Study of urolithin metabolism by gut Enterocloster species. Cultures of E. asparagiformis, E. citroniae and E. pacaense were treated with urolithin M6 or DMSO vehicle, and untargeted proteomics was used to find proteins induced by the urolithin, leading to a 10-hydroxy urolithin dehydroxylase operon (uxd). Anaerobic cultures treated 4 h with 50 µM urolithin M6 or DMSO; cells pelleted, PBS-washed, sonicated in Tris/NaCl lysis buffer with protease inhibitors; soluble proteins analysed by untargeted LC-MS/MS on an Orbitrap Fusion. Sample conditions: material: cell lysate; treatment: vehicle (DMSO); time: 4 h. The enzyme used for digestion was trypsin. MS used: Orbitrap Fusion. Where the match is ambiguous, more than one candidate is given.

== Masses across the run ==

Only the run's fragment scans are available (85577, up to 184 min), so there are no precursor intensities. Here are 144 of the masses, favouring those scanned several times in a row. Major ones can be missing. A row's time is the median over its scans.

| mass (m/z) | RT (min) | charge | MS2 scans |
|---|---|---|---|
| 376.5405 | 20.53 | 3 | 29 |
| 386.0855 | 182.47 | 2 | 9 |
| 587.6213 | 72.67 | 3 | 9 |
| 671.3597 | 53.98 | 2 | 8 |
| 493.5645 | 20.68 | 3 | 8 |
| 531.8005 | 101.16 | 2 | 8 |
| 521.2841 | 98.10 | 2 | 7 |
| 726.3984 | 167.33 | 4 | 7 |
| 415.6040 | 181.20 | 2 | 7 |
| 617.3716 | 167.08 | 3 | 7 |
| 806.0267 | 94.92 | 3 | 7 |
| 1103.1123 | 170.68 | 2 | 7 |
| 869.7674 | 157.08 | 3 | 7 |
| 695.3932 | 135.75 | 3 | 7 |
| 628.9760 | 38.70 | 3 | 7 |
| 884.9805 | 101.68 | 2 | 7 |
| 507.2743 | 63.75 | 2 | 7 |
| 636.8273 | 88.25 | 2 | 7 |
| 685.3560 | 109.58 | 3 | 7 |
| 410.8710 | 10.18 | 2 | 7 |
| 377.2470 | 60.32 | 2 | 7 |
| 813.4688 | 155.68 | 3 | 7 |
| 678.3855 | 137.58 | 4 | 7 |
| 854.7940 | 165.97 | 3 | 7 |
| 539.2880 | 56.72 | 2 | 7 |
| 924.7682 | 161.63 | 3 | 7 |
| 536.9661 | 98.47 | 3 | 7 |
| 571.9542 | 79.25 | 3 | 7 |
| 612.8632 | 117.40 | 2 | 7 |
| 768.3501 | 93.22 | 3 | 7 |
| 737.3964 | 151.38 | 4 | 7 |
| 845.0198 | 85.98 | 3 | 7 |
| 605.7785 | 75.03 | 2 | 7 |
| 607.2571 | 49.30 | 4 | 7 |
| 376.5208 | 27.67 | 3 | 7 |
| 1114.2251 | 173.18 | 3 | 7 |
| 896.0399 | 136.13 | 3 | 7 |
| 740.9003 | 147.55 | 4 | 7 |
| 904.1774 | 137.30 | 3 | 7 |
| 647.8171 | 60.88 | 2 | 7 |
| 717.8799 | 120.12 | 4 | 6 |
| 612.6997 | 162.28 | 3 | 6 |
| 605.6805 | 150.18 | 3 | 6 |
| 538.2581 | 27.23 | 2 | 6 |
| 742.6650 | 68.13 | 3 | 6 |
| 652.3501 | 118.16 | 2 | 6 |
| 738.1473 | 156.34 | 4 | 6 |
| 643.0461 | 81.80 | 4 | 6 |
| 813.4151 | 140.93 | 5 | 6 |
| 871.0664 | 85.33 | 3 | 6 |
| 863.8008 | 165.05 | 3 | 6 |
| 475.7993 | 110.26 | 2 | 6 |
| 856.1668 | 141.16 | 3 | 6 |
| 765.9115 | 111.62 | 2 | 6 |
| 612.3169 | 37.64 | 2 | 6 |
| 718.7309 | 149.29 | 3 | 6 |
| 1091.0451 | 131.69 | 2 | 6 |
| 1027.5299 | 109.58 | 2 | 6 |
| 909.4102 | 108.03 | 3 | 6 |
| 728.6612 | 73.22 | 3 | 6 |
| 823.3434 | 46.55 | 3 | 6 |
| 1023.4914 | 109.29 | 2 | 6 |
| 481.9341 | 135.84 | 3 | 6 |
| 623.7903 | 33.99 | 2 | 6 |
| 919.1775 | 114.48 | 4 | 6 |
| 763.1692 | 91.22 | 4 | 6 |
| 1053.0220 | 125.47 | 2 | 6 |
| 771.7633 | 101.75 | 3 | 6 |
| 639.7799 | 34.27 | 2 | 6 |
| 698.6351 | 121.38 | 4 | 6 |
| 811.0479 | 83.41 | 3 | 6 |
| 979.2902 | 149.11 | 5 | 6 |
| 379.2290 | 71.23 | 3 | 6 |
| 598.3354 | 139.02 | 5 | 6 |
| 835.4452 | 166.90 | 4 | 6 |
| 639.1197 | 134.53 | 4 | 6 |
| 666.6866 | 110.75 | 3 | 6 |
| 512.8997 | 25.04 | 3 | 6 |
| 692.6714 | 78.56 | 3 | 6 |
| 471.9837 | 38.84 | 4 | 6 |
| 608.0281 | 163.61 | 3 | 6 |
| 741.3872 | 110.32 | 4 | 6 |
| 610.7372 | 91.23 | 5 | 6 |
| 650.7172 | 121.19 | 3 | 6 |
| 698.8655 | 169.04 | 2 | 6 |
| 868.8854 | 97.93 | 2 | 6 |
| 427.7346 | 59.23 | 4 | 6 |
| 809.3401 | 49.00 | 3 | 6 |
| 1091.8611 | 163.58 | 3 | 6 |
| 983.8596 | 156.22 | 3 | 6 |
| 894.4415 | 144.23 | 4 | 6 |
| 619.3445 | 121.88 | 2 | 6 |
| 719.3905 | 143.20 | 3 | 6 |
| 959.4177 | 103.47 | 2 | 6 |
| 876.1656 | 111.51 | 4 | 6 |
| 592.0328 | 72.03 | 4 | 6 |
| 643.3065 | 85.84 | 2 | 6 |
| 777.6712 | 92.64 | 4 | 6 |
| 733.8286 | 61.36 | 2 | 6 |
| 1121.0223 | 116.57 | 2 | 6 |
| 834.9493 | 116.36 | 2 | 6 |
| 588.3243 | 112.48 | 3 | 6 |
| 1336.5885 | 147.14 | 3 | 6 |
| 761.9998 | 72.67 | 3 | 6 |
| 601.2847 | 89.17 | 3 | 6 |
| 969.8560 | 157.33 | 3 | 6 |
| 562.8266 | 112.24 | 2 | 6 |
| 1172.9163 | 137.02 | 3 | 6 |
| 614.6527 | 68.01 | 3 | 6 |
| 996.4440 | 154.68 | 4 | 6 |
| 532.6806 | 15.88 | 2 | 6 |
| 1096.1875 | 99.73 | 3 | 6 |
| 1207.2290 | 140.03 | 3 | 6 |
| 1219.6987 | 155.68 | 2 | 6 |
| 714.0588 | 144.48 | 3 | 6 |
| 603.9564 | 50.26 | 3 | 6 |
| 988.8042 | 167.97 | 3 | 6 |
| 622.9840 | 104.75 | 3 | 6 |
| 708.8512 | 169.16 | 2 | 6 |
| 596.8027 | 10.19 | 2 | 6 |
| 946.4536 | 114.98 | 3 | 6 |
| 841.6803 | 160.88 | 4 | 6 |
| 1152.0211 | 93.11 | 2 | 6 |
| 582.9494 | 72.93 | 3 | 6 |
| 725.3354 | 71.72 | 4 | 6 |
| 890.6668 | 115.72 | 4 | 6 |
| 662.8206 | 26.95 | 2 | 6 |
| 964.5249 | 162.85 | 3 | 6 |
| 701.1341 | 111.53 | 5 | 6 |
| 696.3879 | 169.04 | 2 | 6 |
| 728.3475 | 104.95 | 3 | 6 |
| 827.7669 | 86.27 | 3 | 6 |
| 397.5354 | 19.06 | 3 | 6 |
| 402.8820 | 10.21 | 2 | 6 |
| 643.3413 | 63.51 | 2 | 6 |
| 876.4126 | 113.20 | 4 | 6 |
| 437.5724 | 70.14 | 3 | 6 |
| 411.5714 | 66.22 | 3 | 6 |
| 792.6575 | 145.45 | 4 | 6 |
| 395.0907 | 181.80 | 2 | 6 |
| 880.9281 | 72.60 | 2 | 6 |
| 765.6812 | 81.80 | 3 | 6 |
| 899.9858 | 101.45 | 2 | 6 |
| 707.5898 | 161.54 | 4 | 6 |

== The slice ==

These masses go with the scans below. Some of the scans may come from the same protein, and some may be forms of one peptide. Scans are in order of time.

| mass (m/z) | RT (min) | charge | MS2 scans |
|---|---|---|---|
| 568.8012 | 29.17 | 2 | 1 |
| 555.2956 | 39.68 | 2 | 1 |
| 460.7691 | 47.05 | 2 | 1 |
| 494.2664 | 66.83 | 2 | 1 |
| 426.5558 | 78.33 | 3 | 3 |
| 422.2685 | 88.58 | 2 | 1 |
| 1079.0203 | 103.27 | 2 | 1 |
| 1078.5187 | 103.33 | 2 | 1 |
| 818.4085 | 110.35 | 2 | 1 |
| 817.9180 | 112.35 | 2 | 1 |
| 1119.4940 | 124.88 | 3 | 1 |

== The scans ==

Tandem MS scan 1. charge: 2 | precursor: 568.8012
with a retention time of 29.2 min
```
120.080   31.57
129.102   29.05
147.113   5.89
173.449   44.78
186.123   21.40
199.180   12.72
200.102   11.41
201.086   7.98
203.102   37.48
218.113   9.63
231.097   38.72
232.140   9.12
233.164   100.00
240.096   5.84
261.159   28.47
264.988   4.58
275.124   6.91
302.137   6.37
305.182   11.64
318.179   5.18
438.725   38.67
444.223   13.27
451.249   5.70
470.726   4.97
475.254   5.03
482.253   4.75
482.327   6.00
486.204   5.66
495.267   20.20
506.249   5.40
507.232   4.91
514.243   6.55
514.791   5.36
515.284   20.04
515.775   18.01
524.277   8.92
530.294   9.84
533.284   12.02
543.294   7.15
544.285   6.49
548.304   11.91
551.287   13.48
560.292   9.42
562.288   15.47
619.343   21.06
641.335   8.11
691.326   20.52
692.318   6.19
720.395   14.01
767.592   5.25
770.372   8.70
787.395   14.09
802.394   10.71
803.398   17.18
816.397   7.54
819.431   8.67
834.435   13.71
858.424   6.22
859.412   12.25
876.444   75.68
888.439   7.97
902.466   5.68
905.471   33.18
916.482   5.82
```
Candidate: FIGKESKEQA
Conf.: 99%
Source protein: Transcription antitermination protein NusB (nusB, A0ABV2FST9, Enterocloster citroniae)
Peak labels:
233.164	a2
876.444	y8
438.725	y8^2+
120.080	imm(F)
261.159	b2
186.123	internal-GK
691.326	y6
495.267	y9^2+
562.288	y5
859.412	y8-NH3
200.102	y2-H2O
802.394	y7-NH3
218.113	y2
560.292	prec-NH3^2+
524.277	b9^2+
819.431	y7
201.086	y2-NH3
858.424	y8-H2O
451.249	b8-H2O^2+
902.466	b8-NH3
318.179	b3
475.254	y4
Probable co-eluting peptide: TEANTASGVTGK, charge 2, m/z 568.28; its peaks: y1 147.113, b2 231.097, b3 302.137, y3 305.182, y6 548.304, y7 619.343, y9 834.435, y10 905.471

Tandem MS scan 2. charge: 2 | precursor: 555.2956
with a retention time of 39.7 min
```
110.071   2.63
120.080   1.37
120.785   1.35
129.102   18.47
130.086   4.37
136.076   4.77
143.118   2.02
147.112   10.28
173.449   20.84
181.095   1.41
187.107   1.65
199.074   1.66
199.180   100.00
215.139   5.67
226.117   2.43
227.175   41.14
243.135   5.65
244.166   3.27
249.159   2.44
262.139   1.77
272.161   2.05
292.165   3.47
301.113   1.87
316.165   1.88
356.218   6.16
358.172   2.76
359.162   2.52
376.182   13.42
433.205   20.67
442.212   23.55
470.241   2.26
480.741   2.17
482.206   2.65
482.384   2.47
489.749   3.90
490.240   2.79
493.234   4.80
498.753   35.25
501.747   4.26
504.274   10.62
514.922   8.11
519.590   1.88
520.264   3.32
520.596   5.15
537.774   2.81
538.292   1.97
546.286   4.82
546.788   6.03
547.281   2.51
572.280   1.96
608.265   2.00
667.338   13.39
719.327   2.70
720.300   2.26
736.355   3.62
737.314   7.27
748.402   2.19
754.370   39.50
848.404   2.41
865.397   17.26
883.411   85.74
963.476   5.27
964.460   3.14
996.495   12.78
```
Candidate: LLESYKNDK
Conf.: 99%
Source protein: Rubrerythrin (CLOSTASPAR_06525, C0DB70, [Clostridium] asparagiforme)
Peak labels:
199.180	a2
883.411	y7
227.175	b2
754.370	y6
498.753	y8^2+
442.212	y7^2+
433.205	y7-H2O^2+
129.102	y1-H2O
865.397	y7-H2O
376.182	y3
667.338	y5
996.495	y8
504.274	y4
147.112	y1
356.218	b3
546.788	prec-NH3^2+
215.139	internal-LE-CO
243.135	internal-LE
963.476	b8
546.286	prec-H2O^2+
136.076	imm(Y)
130.086	y1-NH3
489.749	y8-H2O^2+
736.355	y6-H2O
292.165	internal-YK
490.240	y8-NH3^2+
358.172	y3-H2O
262.139	y2

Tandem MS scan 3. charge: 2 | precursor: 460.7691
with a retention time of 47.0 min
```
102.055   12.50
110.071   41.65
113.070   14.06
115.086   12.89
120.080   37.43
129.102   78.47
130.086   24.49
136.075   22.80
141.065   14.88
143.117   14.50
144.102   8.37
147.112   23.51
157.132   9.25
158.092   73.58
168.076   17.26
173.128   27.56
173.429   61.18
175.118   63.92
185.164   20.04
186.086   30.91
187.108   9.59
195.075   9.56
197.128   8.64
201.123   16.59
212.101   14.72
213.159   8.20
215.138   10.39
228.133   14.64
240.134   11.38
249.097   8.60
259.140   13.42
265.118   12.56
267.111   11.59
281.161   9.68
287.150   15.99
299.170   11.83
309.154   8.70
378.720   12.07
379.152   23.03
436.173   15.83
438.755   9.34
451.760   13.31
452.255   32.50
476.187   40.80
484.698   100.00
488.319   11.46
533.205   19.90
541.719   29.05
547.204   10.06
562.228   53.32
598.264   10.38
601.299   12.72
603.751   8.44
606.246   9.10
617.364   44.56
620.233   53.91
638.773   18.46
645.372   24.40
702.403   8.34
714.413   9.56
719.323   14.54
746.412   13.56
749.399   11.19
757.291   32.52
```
Candidate: FRELVTR
Conf.: 65%
Alternatives: none of these 35%
Source protein: Purine nucleoside phosphorylase (CLOSTASPAR_06429, C0DAX4, [Clostridium] asparagiforme), if the peptide is right
Peak labels:
158.092	y1-NH3
175.118	y1
617.364	y5
120.080	imm(F)
452.255	prec-NH3^2+
645.372	b5
287.150	b2-NH3
746.412	b6
259.140	y2-NH3
451.760	prec-H2O^2+
102.055	imm(E)
378.720	y6-NH3^2+
488.319	y4

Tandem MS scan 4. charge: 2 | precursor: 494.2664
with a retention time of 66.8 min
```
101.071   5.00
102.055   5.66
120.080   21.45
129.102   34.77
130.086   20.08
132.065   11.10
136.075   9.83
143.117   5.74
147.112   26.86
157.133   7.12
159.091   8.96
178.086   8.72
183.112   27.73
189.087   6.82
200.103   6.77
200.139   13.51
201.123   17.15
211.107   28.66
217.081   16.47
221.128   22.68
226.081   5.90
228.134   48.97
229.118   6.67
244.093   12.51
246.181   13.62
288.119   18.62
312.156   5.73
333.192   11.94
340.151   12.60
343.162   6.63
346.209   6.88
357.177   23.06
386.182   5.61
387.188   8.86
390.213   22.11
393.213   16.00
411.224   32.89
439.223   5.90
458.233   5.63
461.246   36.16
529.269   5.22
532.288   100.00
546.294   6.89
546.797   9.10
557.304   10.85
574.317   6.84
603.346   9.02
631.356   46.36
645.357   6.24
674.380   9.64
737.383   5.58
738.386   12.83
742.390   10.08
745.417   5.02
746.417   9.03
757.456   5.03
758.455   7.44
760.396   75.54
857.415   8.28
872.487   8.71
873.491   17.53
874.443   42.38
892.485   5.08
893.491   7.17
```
Candidate: LNEVAAGWK
Conf.: 99%
Source protein: Transcription antitermination protein NusB (nusB, A0ABV2FST9, Enterocloster citroniae)
Peak labels:
532.288	y5
760.396	y7
228.134	b2
631.356	y6
874.443	y8
461.246	y4
129.102	y1-H2O
211.107	b2-NH3
147.112	y1
357.177	b3
390.213	y3
130.086	y1-NH3
201.123	internal-EV-CO
200.139	a2
340.151	b3-NH3
244.093	internal-NE
333.192	y2
742.390	y7-H2O
159.091	imm(W)
857.415	y8-NH3
200.103	internal-AAG
229.118	internal-EV
343.162	internal-NEV
226.081	internal-NE-H2O
439.223	b4-NH3
102.055	imm(E)
386.182	internal-AAGW

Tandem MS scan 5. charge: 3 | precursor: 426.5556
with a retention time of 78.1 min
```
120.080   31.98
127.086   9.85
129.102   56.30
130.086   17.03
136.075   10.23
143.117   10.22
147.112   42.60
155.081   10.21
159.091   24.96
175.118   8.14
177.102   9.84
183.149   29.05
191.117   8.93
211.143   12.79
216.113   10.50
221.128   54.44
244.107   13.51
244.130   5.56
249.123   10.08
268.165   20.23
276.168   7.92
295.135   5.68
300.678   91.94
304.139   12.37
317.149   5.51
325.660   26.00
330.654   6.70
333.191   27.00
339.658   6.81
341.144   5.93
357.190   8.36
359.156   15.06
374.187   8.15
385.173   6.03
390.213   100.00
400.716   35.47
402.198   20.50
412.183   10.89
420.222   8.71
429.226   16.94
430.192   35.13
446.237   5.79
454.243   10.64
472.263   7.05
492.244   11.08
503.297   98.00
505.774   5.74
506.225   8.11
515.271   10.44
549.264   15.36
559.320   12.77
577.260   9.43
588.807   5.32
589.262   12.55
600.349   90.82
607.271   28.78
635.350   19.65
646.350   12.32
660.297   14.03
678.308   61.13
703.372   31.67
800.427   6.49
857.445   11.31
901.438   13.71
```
Candidate: TFKDDAPLGWK
Conf.: 99%
Source protein: Rubrerythrin (CLOSTASPAR_06525, C0DB70, [Clostridium] asparagiforme)
Peak labels:
390.213	y3
503.297	y4
300.678	y5^2+
600.349	y5
678.308	b6
129.102	y1-H2O
221.128	a2
147.112	y1
430.192	internal-KDDA
120.080	imm(F)
183.149	internal-PL-CO
607.271	b5
333.191	y2
159.091	imm(W)
268.165	internal-PLG
130.086	y1-NH3
359.156	internal-KDD
660.297	b6-H2O
901.438	y8
244.107	internal-GW
211.143	internal-PL
589.262	b5-H2O
304.139	b5^2+
492.244	b4
454.243	internal-PLGW
216.113	internal-GW-CO
515.271	y9^2+
249.123	b2
357.190	internal-LGW
506.225	internal-FKDD
276.168	internal-FK
339.658	b6^2+
330.654	b6-H2O^2+
295.135	b5-H2O^2+
244.130	internal-KD
588.807	y10^2+

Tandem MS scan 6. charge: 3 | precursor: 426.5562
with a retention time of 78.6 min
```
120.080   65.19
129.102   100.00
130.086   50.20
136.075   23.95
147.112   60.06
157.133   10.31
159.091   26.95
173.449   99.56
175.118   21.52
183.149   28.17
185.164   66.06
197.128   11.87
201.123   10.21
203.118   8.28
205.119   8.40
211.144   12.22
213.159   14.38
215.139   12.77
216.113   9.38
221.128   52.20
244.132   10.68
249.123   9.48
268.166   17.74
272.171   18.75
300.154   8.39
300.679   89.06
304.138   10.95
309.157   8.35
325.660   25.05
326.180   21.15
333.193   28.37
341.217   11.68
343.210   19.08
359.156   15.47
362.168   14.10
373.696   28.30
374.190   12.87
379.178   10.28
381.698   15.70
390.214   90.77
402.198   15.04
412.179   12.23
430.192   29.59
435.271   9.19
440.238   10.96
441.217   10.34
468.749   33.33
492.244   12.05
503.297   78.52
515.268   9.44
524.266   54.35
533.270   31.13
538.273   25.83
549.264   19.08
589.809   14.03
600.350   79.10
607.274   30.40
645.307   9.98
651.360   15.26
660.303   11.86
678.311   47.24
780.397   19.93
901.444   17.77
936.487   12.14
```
The same precursor as scan 5. The peaks in common include that scan's y1, y2, y3, y4, y5, y5^2+, y8 and y9^2+.
Candidate: TFKDDAPLGWK
Conf.: 99%
Source protein: Rubrerythrin (CLOSTASPAR_06525, C0DB70, [Clostridium] asparagiforme)
Peak labels:
129.102	y1-H2O
390.214	y3
300.679	y5^2+
600.350	y5
503.297	y4
120.080	imm(F)
147.112	y1
221.128	a2
130.086	y1-NH3
678.311	b6
607.274	b5
430.192	internal-KDDA
333.193	y2
183.149	internal-PL-CO
159.091	imm(W)
901.444	y8
268.166	internal-PLG
359.156	internal-KDD
211.144	internal-PL
492.244	b4
660.303	b6-H2O
304.138	b5^2+
379.178	b7-H2O^2+
249.123	b2
515.268	y9^2+

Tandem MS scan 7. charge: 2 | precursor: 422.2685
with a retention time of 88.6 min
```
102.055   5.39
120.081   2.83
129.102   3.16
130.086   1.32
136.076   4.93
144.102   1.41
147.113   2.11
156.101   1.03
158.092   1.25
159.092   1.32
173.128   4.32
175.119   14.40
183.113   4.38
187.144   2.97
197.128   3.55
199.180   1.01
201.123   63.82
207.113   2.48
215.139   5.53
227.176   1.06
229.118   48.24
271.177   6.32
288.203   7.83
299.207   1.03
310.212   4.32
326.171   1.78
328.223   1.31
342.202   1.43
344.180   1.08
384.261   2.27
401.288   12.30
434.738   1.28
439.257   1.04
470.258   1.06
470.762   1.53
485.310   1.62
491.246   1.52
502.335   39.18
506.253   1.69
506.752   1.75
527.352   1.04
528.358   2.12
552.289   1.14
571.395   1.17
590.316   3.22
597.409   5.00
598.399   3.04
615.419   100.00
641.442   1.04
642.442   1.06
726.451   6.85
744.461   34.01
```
Candidate: VELTILR
Conf.: 99%
Source protein: Transcription antitermination protein NusB (nusB, A0ABV2FST9, Enterocloster citroniae)
Peak labels:
615.419	y5
201.123	a2
229.118	b2
502.335	y4
744.461	y6
175.119	y1
401.288	y3
288.203	y2
726.451	y6-H2O
271.177	y2-NH3
215.139	internal-LT
102.055	imm(E)
597.409	y5-H2O
310.212	internal-LTI-H2O
197.128	internal-LT-H2O
187.144	internal-LT-CO
384.261	y3-NH3
326.171	internal-ELT-H2O
485.310	y4-NH3
342.202	b3
328.223	internal-LTI
158.092	y1-NH3
344.180	internal-ELT
227.176	internal-IL
299.207	y5-H2O^2+
199.180	internal-IL-CO

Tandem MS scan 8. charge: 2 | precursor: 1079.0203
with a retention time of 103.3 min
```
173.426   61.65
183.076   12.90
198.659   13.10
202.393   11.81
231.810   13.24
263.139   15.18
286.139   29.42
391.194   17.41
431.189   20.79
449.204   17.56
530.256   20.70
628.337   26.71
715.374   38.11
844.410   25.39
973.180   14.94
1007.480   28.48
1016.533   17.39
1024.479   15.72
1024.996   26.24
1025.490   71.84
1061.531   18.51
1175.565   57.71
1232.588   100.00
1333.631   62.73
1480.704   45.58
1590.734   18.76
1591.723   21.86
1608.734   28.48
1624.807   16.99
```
Candidate: EGVYVQFTGPAYESPQEVR picked at isotope +1
Conf.: 99%
Source protein: Purine nucleoside phosphorylase (CLOSTASPAR_06429, C0DAX4, [Clostridium] asparagiforme)
Peak labels:
1232.588	y11
1333.631	y12
1175.565	y10
1480.704	y13
715.374	y6
286.139	b3
1007.480	y8
1608.734	y14
628.337	y5
844.410	y7
1591.723	y14-NH3
431.189	b4-H2O
530.256	b5-H2O
1590.734	y14-H2O
449.204	b4
391.194	internal-YVQ
263.139	internal-VY

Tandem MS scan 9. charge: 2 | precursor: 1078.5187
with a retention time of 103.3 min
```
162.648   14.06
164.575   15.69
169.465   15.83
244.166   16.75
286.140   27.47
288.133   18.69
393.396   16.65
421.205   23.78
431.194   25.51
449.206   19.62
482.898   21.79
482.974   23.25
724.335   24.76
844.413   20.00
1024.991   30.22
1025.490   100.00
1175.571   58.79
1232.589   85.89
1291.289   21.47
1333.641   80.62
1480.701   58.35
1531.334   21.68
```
Candidate: EGVYVQFTGPAYESPQEVR
Conf.: 90%
Source protein: Purine nucleoside phosphorylase (CLOSTASPAR_06429, C0DAX4, [Clostridium] asparagiforme)
Peak labels:
1232.589	y11
1333.641	y12
1175.571	y10
1480.701	y13
286.140	b3
431.194	b4-H2O
421.205	a4
844.413	y7
449.206	b4

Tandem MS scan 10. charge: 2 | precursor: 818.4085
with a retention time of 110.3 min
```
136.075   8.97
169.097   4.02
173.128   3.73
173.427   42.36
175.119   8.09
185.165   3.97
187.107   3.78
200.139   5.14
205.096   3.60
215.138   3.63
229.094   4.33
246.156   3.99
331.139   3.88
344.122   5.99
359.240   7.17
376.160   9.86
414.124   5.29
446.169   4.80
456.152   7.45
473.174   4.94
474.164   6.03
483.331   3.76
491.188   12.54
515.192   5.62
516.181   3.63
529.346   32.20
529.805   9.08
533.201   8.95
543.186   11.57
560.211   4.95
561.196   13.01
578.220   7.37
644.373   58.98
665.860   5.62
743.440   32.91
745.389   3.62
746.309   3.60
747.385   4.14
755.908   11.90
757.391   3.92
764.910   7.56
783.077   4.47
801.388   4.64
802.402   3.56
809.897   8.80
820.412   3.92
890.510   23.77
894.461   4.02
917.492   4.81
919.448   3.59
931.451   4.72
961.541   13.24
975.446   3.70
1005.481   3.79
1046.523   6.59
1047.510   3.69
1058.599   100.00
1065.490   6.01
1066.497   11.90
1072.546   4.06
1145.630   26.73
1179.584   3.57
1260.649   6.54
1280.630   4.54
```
Candidate: FGGNDSPAFVN[Deamidated]GILAR
Conf.: 99%
Source protein: Transcription antitermination protein NusB (nusB, A0ABV2FST9, Enterocloster citroniae)
Peak labels:
1058.599	y10
644.373	y6
743.440	y7
529.346	y5
1145.630	y11
890.510	y8
961.541	y9
561.196	b6-NH3
491.188	b5
376.160	b4
529.805	y10^2+
809.897	prec-NH3^2+
175.119	y1
578.220	b6
359.240	y3
1260.649	y12
474.164	b5-NH3
344.122	internal-GGND
560.211	b6-H2O
473.174	b5-H2O
229.094	internal-GGN
169.097	internal-PA
246.156	y2
205.096	b2
746.309	b8

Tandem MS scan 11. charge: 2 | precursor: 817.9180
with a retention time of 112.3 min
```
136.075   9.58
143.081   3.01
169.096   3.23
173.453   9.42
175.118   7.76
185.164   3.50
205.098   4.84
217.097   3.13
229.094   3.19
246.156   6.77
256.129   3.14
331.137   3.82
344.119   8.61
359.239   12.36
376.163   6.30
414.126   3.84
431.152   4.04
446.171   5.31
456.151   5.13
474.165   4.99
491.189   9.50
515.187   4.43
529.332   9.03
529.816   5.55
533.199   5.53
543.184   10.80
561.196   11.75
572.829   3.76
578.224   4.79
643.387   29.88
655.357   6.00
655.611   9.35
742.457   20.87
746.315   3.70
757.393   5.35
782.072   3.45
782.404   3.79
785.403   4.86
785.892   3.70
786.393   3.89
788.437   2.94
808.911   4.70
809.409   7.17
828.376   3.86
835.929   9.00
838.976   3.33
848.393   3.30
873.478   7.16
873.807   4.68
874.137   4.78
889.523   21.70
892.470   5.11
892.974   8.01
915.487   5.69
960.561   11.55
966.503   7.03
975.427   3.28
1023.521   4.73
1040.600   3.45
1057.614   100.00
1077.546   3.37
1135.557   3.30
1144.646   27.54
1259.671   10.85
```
Compared with scan 10, the neutral mass is about 0.98 Da lighter. Recurring here: that scan's b2, b4, b5, b6, b8, y1, y2 and y3. Shifted by that mass: scan 10's y6 to 643.387, y7 to 742.457, y8 to 889.523, y9 to 960.561, y10 to 1057.614.
Candidate: FGGNDSPAFVNGILAR
Conf.: 99%
Source protein: Transcription antitermination protein NusB (nusB, A0ABV2FST9, Enterocloster citroniae)
Peak labels:
1057.614	y10
643.387	y6
1144.646	y11
889.523	y8
742.457	y7
359.239	y3
561.196	b6-NH3
960.561	y9
1259.671	y12
491.189	b5
344.119	internal-GGND
175.118	y1
809.409	prec-NH3^2+
246.156	y2
376.163	b4
474.165	b5-NH3
205.098	b2
578.224	b6
808.911	prec-H2O^2+
572.829	y11^2+
746.315	b8
975.427	b10-NH3
169.096	internal-PA
229.094	internal-GGN
256.129	internal-SPA

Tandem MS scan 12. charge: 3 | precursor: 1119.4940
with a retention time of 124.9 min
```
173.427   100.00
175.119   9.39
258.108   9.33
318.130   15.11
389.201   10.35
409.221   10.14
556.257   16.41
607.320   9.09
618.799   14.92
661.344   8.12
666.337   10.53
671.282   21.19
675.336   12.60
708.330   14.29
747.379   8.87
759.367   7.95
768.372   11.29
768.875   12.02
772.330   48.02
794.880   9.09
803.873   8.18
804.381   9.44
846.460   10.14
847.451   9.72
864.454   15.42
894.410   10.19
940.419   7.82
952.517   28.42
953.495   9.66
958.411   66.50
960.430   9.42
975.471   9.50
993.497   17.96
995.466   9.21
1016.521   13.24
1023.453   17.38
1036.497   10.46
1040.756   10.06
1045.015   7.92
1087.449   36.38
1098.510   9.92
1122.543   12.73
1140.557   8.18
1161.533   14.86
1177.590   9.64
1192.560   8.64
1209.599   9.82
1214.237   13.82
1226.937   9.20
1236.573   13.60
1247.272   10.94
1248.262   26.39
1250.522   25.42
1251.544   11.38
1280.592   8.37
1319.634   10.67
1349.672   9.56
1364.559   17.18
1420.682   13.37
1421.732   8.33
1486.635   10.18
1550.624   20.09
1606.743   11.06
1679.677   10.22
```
Candidate: ELHGGIGTVEENLADAAEGENYEWTDM[Oxidation]YAR
Conf.: 99%
Source protein: Rubrerythrin (CLOSTASPAR_06525, C0DB70, [Clostridium] asparagiforme)
Peak labels:
958.411	y7
772.330	y6
1087.449	y8
1250.522	y9
671.282	y5
1550.624	y12
993.497	b10
1023.453	y8-CH4SO
1364.559	y10
556.257	y4
864.454	b9
618.799	b12^2+
708.330	y6-CH4SO
1236.573	b12
1122.543	b11
675.336	b13^2+
768.875	b15^2+ M+1
768.372	b15^2+
666.337	b13-H2O^2+
1679.677	y13
894.410	y7-CH4SO
846.460	b9-H2O
409.221	y3
1349.672	b13
175.119	y1
258.108	internal-ADA
607.320	b6
794.880	b16-H2O^2+
747.379	b8-H2O
759.367	b15-H2O^2+

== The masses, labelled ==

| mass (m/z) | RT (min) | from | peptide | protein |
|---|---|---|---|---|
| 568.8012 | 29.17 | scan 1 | FIGKESKEQA | nusB |
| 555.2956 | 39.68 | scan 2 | LLESYKNDK | Rubrerythrin (C0DB70) |
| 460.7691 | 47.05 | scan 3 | FRELVTR (uncertain) | Purine nucleoside phosphorylase (C0DAX4), if the peptide is right |
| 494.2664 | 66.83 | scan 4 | LNEVAAGWK | nusB |
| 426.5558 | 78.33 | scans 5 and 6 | TFKDDAPLGWK | Rubrerythrin (C0DB70) |
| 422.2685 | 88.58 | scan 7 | VELTILR | nusB |
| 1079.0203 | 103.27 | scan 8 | EGVYVQFTGPAYESPQEVR picked at isotope +1 | Purine nucleoside phosphorylase (C0DAX4) |
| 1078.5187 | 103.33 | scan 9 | EGVYVQFTGPAYESPQEVR | Purine nucleoside phosphorylase (C0DAX4) |
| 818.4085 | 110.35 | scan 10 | FGGNDSPAFVN[Deamidated]GILAR | nusB |
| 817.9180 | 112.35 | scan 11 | FGGNDSPAFVNGILAR | nusB |
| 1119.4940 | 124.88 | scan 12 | ELHGGIGTVEENLADAAEGENYEWTDM[Oxidation]YAR | Rubrerythrin (C0DB70) |

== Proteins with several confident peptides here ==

- Scans 1, 4, 7, 10 and 11: 4 peptides of Transcription antitermination protein NusB (nusB, A0ABV2FST9, Enterocloster citroniae). These scans cover residues 96-104, 111-117 and 145-170 of its 170 residues.
- Scans 2, 5, 6 and 12: 3 peptides of Rubrerythrin (CLOSTASPAR_06525, C0DB70, [Clostridium] asparagiforme). These scans cover residues 64-93 and 127-146 of its 180 residues.